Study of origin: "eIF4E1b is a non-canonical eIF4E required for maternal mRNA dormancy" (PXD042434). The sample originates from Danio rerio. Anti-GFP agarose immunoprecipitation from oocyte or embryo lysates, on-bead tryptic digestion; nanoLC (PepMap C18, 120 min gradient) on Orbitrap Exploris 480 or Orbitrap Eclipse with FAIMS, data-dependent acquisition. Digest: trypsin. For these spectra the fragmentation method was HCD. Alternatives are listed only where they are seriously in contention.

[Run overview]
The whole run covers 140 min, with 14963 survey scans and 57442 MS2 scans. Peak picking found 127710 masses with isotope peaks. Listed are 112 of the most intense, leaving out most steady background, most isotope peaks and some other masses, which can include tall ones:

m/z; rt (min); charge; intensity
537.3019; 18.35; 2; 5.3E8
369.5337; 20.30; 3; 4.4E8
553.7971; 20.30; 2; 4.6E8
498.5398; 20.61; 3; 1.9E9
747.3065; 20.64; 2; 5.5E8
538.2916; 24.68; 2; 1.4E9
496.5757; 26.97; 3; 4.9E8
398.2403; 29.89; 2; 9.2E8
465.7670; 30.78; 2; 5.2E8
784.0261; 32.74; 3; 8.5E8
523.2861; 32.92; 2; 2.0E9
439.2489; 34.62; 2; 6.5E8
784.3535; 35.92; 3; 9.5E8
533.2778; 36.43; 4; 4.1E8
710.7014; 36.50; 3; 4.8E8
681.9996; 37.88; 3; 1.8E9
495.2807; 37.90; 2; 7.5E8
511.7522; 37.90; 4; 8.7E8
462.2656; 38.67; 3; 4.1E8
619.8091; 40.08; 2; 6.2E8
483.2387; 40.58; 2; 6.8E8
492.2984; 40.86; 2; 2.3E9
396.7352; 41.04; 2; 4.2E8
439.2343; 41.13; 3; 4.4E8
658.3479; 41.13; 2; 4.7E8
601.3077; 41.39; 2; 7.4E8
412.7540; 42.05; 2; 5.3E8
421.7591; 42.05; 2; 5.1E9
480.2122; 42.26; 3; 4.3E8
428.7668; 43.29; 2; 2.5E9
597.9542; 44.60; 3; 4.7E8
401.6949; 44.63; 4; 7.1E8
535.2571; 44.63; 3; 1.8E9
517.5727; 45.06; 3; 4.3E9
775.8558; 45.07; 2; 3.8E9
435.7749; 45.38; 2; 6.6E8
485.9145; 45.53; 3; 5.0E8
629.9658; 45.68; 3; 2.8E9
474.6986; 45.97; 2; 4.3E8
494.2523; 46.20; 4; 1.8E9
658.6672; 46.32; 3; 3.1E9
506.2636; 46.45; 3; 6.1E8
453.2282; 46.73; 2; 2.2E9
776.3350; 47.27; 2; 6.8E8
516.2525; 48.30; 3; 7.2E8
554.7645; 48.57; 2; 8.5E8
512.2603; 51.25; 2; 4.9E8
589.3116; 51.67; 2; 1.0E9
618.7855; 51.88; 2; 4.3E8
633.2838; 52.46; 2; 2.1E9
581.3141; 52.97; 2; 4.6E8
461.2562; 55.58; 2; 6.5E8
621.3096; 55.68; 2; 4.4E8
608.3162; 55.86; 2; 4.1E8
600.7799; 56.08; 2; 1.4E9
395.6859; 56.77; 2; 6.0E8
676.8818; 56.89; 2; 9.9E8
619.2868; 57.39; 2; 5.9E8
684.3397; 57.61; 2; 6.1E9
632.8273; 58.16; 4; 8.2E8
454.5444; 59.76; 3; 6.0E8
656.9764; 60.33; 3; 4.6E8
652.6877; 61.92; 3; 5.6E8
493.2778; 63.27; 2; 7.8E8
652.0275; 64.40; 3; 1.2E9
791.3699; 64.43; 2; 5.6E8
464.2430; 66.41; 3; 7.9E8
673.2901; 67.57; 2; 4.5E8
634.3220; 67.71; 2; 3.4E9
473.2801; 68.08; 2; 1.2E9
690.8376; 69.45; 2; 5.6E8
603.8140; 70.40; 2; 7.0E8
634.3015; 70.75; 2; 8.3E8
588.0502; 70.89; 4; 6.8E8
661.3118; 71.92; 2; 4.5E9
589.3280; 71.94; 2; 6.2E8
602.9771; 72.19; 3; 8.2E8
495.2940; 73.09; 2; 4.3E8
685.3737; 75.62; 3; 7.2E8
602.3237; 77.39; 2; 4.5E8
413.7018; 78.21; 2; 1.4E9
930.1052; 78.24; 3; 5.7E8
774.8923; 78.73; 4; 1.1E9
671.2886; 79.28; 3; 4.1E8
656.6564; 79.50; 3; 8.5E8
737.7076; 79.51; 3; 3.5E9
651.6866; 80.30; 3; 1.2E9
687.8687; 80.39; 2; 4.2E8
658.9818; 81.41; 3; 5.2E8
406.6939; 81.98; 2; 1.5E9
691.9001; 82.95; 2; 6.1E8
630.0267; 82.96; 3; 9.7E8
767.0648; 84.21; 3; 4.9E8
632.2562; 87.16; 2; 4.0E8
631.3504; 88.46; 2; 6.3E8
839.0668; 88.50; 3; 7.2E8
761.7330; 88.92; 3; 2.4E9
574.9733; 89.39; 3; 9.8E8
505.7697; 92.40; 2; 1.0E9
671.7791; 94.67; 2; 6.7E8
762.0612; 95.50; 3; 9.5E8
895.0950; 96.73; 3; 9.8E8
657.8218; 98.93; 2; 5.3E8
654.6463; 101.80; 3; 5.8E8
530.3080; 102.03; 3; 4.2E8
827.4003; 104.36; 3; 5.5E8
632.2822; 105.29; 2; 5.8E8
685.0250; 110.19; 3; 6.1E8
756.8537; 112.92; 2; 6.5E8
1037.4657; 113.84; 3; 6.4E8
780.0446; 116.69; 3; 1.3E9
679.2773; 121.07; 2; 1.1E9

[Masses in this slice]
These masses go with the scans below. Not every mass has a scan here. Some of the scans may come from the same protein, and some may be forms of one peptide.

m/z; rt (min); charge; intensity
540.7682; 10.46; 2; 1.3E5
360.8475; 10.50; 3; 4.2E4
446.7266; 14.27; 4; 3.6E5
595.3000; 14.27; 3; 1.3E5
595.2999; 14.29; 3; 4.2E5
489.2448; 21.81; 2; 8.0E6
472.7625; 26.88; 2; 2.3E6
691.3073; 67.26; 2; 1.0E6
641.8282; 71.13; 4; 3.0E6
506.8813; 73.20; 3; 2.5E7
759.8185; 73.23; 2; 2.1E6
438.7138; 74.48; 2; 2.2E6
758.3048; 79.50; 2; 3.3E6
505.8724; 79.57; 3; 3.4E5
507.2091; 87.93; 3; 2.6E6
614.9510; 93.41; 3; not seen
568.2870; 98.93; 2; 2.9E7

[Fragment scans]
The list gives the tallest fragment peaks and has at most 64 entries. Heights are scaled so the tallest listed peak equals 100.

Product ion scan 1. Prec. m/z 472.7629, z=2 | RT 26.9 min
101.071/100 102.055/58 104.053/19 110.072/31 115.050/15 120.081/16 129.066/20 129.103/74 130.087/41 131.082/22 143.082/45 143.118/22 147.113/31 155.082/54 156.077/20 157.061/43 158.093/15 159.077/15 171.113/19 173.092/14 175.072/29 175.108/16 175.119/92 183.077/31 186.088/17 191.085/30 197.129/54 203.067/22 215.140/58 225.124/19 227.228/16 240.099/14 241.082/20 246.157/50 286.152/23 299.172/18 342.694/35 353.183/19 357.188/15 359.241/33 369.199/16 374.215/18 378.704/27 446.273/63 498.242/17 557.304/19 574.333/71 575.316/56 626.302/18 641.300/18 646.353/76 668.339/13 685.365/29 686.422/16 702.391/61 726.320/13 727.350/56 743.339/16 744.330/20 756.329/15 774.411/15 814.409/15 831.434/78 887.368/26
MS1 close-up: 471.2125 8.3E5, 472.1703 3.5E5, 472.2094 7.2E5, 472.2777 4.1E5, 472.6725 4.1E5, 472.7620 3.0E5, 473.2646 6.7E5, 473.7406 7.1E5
Peak annotations:
101.071: immonium Q
175.119: y(1)
831.434: y(8)
646.353: y(6)
102.055: immonium E
575.316: y(5)
246.157: y(2)
359.241: y(3)
378.704: y(7)-H2O²⁺
143.118: a(2)
353.183: b(4)-NH3
171.113: b(2)
557.304: y(5)-H2O
299.172: b(3)
774.411: y(7)
814.409: y(8)-NH3
158.093: y(1)-NH3
Leading candidate: LGQASEIAR - fairly high

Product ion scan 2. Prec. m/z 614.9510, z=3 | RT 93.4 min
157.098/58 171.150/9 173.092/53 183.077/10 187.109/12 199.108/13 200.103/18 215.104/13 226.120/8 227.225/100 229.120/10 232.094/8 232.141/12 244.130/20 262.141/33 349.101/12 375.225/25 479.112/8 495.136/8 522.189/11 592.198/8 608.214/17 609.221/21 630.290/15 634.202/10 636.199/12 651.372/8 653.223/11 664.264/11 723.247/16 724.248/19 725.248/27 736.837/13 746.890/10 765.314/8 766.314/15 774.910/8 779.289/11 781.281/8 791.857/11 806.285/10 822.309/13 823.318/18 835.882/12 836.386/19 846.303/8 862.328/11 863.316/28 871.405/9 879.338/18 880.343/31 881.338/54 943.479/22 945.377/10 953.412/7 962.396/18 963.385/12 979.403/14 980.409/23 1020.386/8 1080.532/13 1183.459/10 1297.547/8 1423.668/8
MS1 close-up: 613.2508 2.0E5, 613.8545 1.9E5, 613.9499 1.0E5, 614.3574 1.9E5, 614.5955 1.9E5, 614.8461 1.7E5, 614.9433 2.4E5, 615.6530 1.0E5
Peak annotations:
173.092: b(2)
262.141: y(2)
375.225: y(3)
943.479: y(7)
244.130: b(3)
836.386: y(13)²⁺ M+1
1080.532: y(8)
835.882: y(13)²⁺
791.857: y(12)-NH3²⁺
871.405: y(14)²⁺
651.372: y(5)
226.120: b(3)-H2O
Leading candidate: TAAQC[+45.9877]LEHYEYLLDK - fairly high

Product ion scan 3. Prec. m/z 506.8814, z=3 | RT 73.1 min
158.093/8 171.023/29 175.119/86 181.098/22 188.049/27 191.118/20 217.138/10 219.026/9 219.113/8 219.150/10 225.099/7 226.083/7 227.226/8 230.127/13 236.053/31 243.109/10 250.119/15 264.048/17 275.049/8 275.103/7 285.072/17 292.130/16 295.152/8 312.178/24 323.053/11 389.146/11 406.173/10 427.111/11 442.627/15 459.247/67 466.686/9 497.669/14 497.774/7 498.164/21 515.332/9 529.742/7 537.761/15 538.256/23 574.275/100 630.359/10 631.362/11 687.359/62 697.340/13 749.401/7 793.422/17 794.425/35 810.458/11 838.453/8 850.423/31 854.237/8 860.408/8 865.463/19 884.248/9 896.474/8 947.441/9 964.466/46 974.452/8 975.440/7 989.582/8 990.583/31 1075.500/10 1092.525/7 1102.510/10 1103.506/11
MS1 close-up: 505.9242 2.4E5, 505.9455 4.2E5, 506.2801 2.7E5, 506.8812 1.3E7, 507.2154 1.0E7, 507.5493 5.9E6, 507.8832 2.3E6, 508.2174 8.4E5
Peak annotations:
574.275: y(4)
175.119: y(1)
459.247: y(3)
687.359: y(5)
964.466: y(7)
236.053: a(2)
850.423: y(6)
312.178: y(2)
538.256: y(8)-NH3²⁺
264.048: b(2)
292.130: internal-YQ
537.761: y(8)-H2O²⁺
230.127: y(3)²⁺
427.111: b(3)
1075.500: y(8)-NH3
406.173: internal-YQN
243.109: internal-QN
947.441: y(7)-NH3
158.093: y(1)-NH3
295.152: y(2)-NH3
1092.525: y(8)
Leading candidate: NC[+45.9877]YQNYLDFHR - fairly high

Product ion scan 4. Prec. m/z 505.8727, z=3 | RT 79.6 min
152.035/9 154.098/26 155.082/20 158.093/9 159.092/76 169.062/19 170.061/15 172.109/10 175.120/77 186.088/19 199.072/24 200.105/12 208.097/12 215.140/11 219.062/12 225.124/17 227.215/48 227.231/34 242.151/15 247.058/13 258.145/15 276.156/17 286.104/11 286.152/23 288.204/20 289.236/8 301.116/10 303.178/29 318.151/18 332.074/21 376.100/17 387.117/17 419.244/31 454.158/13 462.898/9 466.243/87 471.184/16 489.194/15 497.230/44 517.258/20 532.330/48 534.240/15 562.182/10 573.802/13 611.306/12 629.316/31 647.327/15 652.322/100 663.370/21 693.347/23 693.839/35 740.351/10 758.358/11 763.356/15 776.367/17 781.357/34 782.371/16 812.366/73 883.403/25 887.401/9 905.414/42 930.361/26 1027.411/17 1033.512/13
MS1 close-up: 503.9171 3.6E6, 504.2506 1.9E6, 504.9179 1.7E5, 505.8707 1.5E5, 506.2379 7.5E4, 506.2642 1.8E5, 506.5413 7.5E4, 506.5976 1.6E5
Peak annotations:
652.322: y(4)
466.243: y(3)
175.120: y(1)
159.092: immonium W
781.357: y(5)
303.178: y(2)
930.361: y(6)
286.152: y(2)-NH3
186.088: b(2)
169.062: b(2)-NH3
318.151: y(4)-NH3²⁺
1027.411: y(7)
376.100: internal-PC[+45.9877]E
471.184: b(5)-H2O
763.356: y(5)-H2O
489.194: b(5)
562.182: internal-PC[+45.9877]EW
301.116: b(3)
158.093: a(2)
Leading candidate: GQDTSPC[+45.9877]EWYQR - fairly high
Probably mixed in: LQELKEELEEEK [z=3] - b(2) 242.151, y(2) 276.156, y(4) 534.240, y(5) 647.327, y(6) 776.367, y(7) 905.414, y(8) 1033.512

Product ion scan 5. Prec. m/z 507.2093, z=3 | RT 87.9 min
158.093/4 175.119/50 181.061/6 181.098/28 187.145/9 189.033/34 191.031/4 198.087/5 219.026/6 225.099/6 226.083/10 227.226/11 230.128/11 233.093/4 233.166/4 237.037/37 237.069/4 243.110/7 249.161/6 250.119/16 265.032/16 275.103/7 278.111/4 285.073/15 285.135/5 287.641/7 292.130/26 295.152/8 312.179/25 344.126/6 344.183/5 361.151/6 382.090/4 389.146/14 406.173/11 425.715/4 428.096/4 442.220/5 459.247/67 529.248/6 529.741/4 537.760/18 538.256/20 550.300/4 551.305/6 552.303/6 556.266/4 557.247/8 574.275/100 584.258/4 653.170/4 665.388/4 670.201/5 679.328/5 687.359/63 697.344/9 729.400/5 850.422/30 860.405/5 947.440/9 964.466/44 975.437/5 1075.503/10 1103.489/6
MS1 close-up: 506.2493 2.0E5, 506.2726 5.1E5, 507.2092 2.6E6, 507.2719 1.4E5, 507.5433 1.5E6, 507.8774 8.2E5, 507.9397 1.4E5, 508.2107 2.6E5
Compared with scan 3, the neutral mass is about 0.98 Da heavier. Recurring here: scan 3's y(1), y(2), y(3), y(3)²⁺, y(4), y(5), y(6) and y(7). Moved by the same mass: scan 3's b(2) to 265.032, b(3) to 428.096.
Peak annotations:
574.275: y(4)
459.247: y(3)
687.359: y(5)
175.119: y(1)
964.466: y(7)
237.037: a(2)
850.422: y(6)
292.130: internal-YQ
312.179: y(2)
538.256: y(8)-NH3²⁺
537.760: y(8)-H2O²⁺
265.032: b(2)
230.128: y(3)²⁺
406.173: internal-YQN
1075.503: y(8)-NH3
947.440: y(7)-NH3
557.247: y(4)-NH3
295.152: y(2)-NH3
243.110: internal-QN
287.641: y(4)²⁺
670.201: b(5)
285.135: internal-FH
344.183: y(5)²⁺
442.220: y(3)-NH3
158.093: y(1)-NH3
653.170: b(5)-NH3
425.715: y(6)²⁺
428.096: b(3)
556.266: y(4)-H2O
Leading candidate: N[+0.9840]C[+45.9877]YQNYLDFHR - fairly high

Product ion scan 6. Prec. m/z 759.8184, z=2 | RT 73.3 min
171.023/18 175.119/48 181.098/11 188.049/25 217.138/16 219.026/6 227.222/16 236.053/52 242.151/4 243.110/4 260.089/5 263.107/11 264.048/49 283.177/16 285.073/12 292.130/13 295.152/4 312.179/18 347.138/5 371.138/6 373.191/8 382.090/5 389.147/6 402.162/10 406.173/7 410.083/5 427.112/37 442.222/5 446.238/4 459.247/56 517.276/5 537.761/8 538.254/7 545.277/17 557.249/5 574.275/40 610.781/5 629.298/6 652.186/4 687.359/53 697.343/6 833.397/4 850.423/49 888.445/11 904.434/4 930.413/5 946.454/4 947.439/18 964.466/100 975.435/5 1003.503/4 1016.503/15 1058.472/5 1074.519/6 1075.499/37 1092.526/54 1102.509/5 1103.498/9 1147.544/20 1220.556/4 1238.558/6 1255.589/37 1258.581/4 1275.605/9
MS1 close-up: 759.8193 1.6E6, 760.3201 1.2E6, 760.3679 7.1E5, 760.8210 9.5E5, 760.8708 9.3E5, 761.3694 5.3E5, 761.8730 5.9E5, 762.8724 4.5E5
Same neutral mass as scan 3, in a different charge state and at about the same time. The peaks in common include scan 3's y(1), y(2), y(3), y(4), y(5), y(6), y(7) and y(8).
Peak annotations:
964.466: y(7)
459.247: y(3)
1092.526: y(8)
687.359: y(5)
236.053: a(2)
264.048: b(2)
850.423: y(6)
175.119: y(1)
574.275: y(4)
1255.589: y(9)
427.112: b(3)
1075.499: y(8)-NH3
947.439: y(7)-NH3
312.179: y(2)
292.130: internal-YQ
537.761: y(8)-H2O²⁺
538.254: y(8)-NH3²⁺
406.173: internal-YQN
1074.519: y(8)-H2O
1238.558: y(9)-NH3
410.083: b(3)-NH3
557.249: y(4)-NH3
442.222: y(3)-NH3
295.152: y(2)-NH3
243.110: internal-QN
833.397: y(6)-NH3
652.186: b(5)-NH3
946.454: y(7)-H2O
Leading candidate: NC[+45.9877]YQNYLDFHR - fairly high

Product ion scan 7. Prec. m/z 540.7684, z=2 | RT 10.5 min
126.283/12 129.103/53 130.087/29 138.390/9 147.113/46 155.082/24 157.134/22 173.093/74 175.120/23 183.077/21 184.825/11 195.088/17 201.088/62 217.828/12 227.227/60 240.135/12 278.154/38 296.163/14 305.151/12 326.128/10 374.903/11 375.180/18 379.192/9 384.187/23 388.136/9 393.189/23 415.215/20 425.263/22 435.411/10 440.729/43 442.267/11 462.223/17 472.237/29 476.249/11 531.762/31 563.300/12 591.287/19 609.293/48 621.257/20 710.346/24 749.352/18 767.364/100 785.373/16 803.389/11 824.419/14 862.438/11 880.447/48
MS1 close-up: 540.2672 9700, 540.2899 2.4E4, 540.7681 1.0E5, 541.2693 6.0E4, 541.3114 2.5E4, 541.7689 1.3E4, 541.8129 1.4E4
Peak annotations:
767.364: y(7)
173.093: a(2)
201.088: b(2)
129.103: y(1)-H2O
609.293: b(6)
880.447: y(8)
147.113: y(1)
440.729: y(8)²⁺
278.154: y(2)
531.762: p-H2O²⁺
472.237: b(5)
130.087: y(1)-NH3
710.346: y(6)
393.189: b(8)-H2O²⁺
384.187: y(7)²⁺
183.077: b(2)-H2O
415.215: y(3)
591.287: b(6)-H2O
375.180: y(7)-H2O²⁺
749.352: y(7)-H2O
195.088: internal-HG
785.373: b(8)-H2O
296.163: b(3)-H2O
305.151: b(6)²⁺
803.389: b(8)
862.438: y(8)-H2O
476.249: y(9)²⁺
326.128: internal-GHM
Leading candidate: EALGTHGHMK - high

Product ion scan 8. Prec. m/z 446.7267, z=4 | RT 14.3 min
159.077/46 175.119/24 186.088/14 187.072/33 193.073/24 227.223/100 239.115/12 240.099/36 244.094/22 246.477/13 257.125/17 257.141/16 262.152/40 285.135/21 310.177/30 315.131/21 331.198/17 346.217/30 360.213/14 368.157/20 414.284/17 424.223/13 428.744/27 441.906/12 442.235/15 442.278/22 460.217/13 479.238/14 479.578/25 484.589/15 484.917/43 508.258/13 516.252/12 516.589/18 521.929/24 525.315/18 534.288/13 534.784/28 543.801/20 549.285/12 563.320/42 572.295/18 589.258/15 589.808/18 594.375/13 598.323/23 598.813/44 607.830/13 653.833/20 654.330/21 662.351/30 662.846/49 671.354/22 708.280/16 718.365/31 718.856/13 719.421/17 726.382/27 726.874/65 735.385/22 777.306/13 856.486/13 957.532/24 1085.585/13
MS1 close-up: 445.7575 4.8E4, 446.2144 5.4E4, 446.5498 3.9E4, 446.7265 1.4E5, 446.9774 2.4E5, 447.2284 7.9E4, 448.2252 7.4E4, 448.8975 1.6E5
Peak annotations:
726.874: y(12)-NH3²⁺
662.846: y(11)-NH3²⁺
598.813: y(10)-NH3²⁺
563.320: y(5)
310.177: y(2)
662.351: y(11)-H2O²⁺
534.784: y(9)-NH3²⁺
726.382: y(12)-H2O²⁺
428.744: y(7)²⁺
957.532: y(8)
598.323: y(10)-H2O²⁺
671.354: y(11)²⁺
244.094: internal-GGE
735.385: y(12)²⁺
315.131: b(4)
719.421: y(6)
186.088: b(3)
360.213: y(6)²⁺
1085.585: y(9)
534.288: y(9)-H2O²⁺
856.486: y(7)
Leading candidate: AGGEQQQQTHRPGVYK - high

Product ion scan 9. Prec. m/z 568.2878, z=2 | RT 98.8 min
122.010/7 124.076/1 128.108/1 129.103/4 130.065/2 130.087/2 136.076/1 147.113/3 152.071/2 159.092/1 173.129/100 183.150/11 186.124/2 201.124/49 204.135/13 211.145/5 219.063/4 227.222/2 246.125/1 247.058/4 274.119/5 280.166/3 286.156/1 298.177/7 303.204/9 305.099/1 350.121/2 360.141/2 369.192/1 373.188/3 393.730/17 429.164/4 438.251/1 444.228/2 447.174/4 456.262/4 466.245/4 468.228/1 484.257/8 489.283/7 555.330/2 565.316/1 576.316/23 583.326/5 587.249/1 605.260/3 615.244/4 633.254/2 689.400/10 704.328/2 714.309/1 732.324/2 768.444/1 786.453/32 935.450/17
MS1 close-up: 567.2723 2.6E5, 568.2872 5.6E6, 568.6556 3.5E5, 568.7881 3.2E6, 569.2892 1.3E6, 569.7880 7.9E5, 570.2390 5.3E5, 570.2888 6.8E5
Peak annotations:
173.129: a(2)
201.124: b(2)
786.453: y(7)
576.316: y(5)
393.730: y(7)²⁺
935.450: y(8)
204.135: y(2)
183.150: internal-PI-CO
689.400: y(6)
303.204: y(3)
484.257: internal-PISW
298.177: internal-PIS
489.283: y(4)
211.145: internal-PI
274.119: internal-SW
583.326: internal-PISWV
219.063: internal-C[+45.9877]P-CO
447.174: b(4)
247.058: internal-C[+45.9877]P
129.103: y(1)-H2O
429.164: b(4)-H2O
280.166: internal-PIS-H2O
147.113: y(1)
373.188: internal-SWV
360.141: internal-LC[+45.9877]P
350.121: b(3)
186.124: y(2)-H2O
130.087: y(1)-NH3
159.092: immonium W
246.125: internal-SW-CO
768.444: y(7)-H2O
468.228: y(8)²⁺
286.156: internal-WV
Leading candidate: SLC[+45.9877]PISWVGK - fairly high

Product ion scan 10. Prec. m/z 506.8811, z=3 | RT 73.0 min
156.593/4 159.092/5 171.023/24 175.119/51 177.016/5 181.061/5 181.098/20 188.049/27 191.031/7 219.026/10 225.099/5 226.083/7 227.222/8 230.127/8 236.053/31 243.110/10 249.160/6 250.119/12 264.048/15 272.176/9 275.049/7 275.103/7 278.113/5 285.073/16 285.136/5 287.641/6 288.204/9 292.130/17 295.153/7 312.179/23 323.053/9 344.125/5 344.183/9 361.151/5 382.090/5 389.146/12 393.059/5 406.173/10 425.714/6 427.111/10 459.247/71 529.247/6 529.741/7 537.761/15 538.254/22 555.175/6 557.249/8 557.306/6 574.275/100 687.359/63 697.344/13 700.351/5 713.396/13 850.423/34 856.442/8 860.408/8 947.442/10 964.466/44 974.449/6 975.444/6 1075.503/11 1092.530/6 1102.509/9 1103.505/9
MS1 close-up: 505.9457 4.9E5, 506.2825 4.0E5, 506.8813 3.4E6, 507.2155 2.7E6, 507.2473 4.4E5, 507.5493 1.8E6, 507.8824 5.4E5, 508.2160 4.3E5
Same neutral mass as scan 6, in a different charge state and at about the same time. Shared peaks include that scan's y(1), y(2), y(3), y(4), y(5), y(6), y(7) and y(8).
Peak annotations:
574.275: y(4)
459.247: y(3)
687.359: y(5)
175.119: y(1)
964.466: y(7)
850.423: y(6)
236.053: a(2)
312.179: y(2)
538.254: y(8)-NH3²⁺
292.130: internal-YQ
264.048: b(2)
537.761: y(8)-H2O²⁺
250.119: internal-NY-CO
1075.503: y(8)-NH3
406.173: internal-YQN
947.442: y(7)-NH3
427.111: b(3)
243.110: internal-QN
344.183: y(5)²⁺
230.127: y(3)²⁺
557.249: y(4)-NH3
295.153: y(2)-NH3
287.641: y(4)²⁺
555.175: b(4)
425.714: y(6)²⁺
1092.530: y(8)
278.113: internal-NY
285.136: internal-FH
156.593: y(2)²⁺
Leading candidate: NC[+45.9877]YQNYLDFHR - fairly high

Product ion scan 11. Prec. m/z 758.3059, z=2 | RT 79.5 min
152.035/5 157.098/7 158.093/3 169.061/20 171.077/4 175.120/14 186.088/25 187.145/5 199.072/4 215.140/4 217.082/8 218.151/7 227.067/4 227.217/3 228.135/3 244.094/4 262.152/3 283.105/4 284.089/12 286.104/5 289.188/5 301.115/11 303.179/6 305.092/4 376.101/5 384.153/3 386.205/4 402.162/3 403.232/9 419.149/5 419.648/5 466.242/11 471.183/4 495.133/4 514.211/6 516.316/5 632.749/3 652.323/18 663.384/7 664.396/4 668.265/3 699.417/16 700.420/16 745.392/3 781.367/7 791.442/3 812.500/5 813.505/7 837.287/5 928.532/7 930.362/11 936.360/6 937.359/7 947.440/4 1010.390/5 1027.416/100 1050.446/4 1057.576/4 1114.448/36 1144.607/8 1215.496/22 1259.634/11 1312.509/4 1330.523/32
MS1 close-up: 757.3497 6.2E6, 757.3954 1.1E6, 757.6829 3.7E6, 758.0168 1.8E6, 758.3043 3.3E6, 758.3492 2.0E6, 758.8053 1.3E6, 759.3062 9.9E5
The same neutral mass as scan 4, in a different charge state and at about the same time. The peaks in common include that scan's b(3), y(1), y(2), y(3), y(4), y(5), y(6) and y(7).
Peak annotations:
1027.416: y(7)
1114.448: y(8)
1330.523: y(10)
186.088: b(2)
1215.496: y(9)
169.061: b(2)-NH3
652.323: y(4)
175.120: y(1)
284.089: b(3)-NH3
301.115: b(3)
466.242: y(3)
930.362: y(6)
217.082: internal-DT
781.367: y(5)
303.179: y(2)
514.211: y(7)²⁺
376.101: internal-PC[+45.9877]E
1010.390: y(7)-NH3
199.072: internal-DT-H2O
1312.509: y(10)-H2O
471.183: b(5)-H2O
283.105: b(3)-H2O
244.094: internal-QD
158.093: a(2)
384.153: b(4)-H2O
402.162: b(4)
Leading candidate: GQDTSPC[+45.9877]EWYQR - fairly high

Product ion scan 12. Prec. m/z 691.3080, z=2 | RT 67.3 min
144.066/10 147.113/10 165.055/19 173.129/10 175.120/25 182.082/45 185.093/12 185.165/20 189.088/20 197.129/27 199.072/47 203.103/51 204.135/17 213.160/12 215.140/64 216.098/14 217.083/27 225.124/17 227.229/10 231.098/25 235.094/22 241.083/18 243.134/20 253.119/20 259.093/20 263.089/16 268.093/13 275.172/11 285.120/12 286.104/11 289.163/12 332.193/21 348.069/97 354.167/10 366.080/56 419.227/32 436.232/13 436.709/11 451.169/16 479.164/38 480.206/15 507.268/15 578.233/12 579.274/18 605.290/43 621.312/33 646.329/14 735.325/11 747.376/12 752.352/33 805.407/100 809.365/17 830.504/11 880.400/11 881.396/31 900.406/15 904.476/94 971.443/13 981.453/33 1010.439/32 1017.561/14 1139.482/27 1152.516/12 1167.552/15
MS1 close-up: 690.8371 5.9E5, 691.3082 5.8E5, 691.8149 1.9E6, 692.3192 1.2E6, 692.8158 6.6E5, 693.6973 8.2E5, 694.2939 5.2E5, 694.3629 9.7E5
Peak annotations:
215.140: a(2)
621.312: y(5)
752.352: y(6)
1010.439: y(8)
881.396: y(7)
1139.482: y(9)
175.120: y(1)
243.134: b(2)
225.124: b(2)-H2O
507.268: y(4)
436.232: y(3)
289.163: y(2)
735.325: y(6)-NH3
354.167: b(3)-H2O
Leading candidate: ELEEEMNAFNR - high

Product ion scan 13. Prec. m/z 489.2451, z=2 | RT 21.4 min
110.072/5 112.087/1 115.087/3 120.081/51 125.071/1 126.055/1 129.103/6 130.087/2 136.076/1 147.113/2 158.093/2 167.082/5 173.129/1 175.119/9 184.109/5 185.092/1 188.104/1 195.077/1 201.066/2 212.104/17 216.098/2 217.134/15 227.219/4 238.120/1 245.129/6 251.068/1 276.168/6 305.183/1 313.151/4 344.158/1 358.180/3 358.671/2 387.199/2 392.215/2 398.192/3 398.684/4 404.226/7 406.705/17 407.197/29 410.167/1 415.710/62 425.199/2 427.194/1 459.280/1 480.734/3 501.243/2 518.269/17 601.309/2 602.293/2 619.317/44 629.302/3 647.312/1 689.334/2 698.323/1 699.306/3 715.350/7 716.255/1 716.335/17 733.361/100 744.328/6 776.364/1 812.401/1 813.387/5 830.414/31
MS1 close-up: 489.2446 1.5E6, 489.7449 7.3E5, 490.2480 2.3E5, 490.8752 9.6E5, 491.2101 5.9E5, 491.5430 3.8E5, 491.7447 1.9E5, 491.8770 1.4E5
Peak annotations:
733.361: y(6)
415.710: y(7)²⁺
120.081: immonium F
619.317: y(5)
830.414: y(7)
407.197: y(7)-NH3²⁺
518.269: y(4)
212.104: internal-PN
406.705: y(7)-H2O²⁺
716.335: y(6)-NH3
217.134: a(2)
175.119: y(1)
404.226: y(3)
715.350: y(6)-H2O
245.129: b(2)
276.168: y(2)
184.109: internal-PN-CO
813.387: y(7)-NH3
313.151: internal-PNT
480.734: p-NH3²⁺
358.180: y(6)-H2O²⁺
601.309: y(5)-H2O
501.243: y(4)-NH3
158.093: y(1)-NH3
387.199: y(3)-NH3
216.098: internal-NT
358.671: y(6)-NH3²⁺
602.293: y(5)-NH3
812.401: y(7)-H2O
344.158: internal-TNQ
427.194: internal-PNTN
188.104: internal-NT-CO
112.087: immonium R-NH3
Leading candidate: FPNTNQTR - high

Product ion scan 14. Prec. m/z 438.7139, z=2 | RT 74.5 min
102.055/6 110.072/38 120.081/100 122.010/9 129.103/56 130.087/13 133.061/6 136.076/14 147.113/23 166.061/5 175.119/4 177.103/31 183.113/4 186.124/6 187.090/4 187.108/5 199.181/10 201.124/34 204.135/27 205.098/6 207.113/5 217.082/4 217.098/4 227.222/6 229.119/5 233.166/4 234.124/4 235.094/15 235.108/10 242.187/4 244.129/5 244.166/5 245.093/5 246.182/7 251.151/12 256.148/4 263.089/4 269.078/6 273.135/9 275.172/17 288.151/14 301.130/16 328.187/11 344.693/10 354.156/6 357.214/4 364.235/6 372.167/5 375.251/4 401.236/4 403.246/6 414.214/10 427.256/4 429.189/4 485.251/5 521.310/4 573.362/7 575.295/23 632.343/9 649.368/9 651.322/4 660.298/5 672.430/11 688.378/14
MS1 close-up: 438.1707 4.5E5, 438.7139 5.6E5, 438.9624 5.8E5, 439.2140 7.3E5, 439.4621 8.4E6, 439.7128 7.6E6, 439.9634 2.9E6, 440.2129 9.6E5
Peak annotations: nothing assigned
Leading candidate: unidentified

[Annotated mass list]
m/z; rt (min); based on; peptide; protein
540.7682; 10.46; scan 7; EALGTHGHMK; tsr1
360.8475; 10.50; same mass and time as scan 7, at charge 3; EALGTHGHMK; tsr1
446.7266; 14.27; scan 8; AGGEQQQQTHRPGVYK; tsr1
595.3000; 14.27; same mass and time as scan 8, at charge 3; AGGEQQQQTHRPGVYK; tsr1
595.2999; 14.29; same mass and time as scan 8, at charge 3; AGGEQQQQTHRPGVYK; tsr1
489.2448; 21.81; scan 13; FPNTNQTR; cox6b2
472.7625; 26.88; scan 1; LGQASEIAR; cdc5l
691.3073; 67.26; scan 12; ELEEEMNAFNR; sept8a
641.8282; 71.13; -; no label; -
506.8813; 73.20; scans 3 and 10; NC[+45.9877]YQNYLDFHR; cox6b2
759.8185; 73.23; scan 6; NC[+45.9877]YQNYLDFHR; cox6b2
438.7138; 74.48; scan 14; no label; -
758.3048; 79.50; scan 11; GQDTSPC[+45.9877]EWYQR; cox6b2
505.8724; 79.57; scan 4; GQDTSPC[+45.9877]EWYQR; cox6b2
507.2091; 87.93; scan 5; N[+0.9840]C[+45.9877]YQNYLDFHR; cox6b2
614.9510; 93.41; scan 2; TAAQC[+45.9877]LEHYEYLLDK; cdc5l
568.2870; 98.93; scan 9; SLC[+45.9877]PISWVGK; cox6b2

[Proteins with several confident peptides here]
- Scans 1 and 2: 2 peptides of Cell division cycle 5-like protein isoform X1 (cdc5l, A0AC58HMF3). These scans cover residues 92-106 and 313-321 of its 852 residues.
- Scans 3, 4, 5, 6, 9, 10, 11 and 13: 4 peptides of Cytochrome c oxidase subunit (cox6b2, Q7SXM1). These scans cover residues 21-39, 48-59 and 63-72 of its 86 residues.
- Scans 7 and 8: 2 peptides of Pre-rRNA-processing protein TSR1 homolog (tsr1, E7FCX4). These scans cover residues 3-18 and 775-784 of its 836 residues.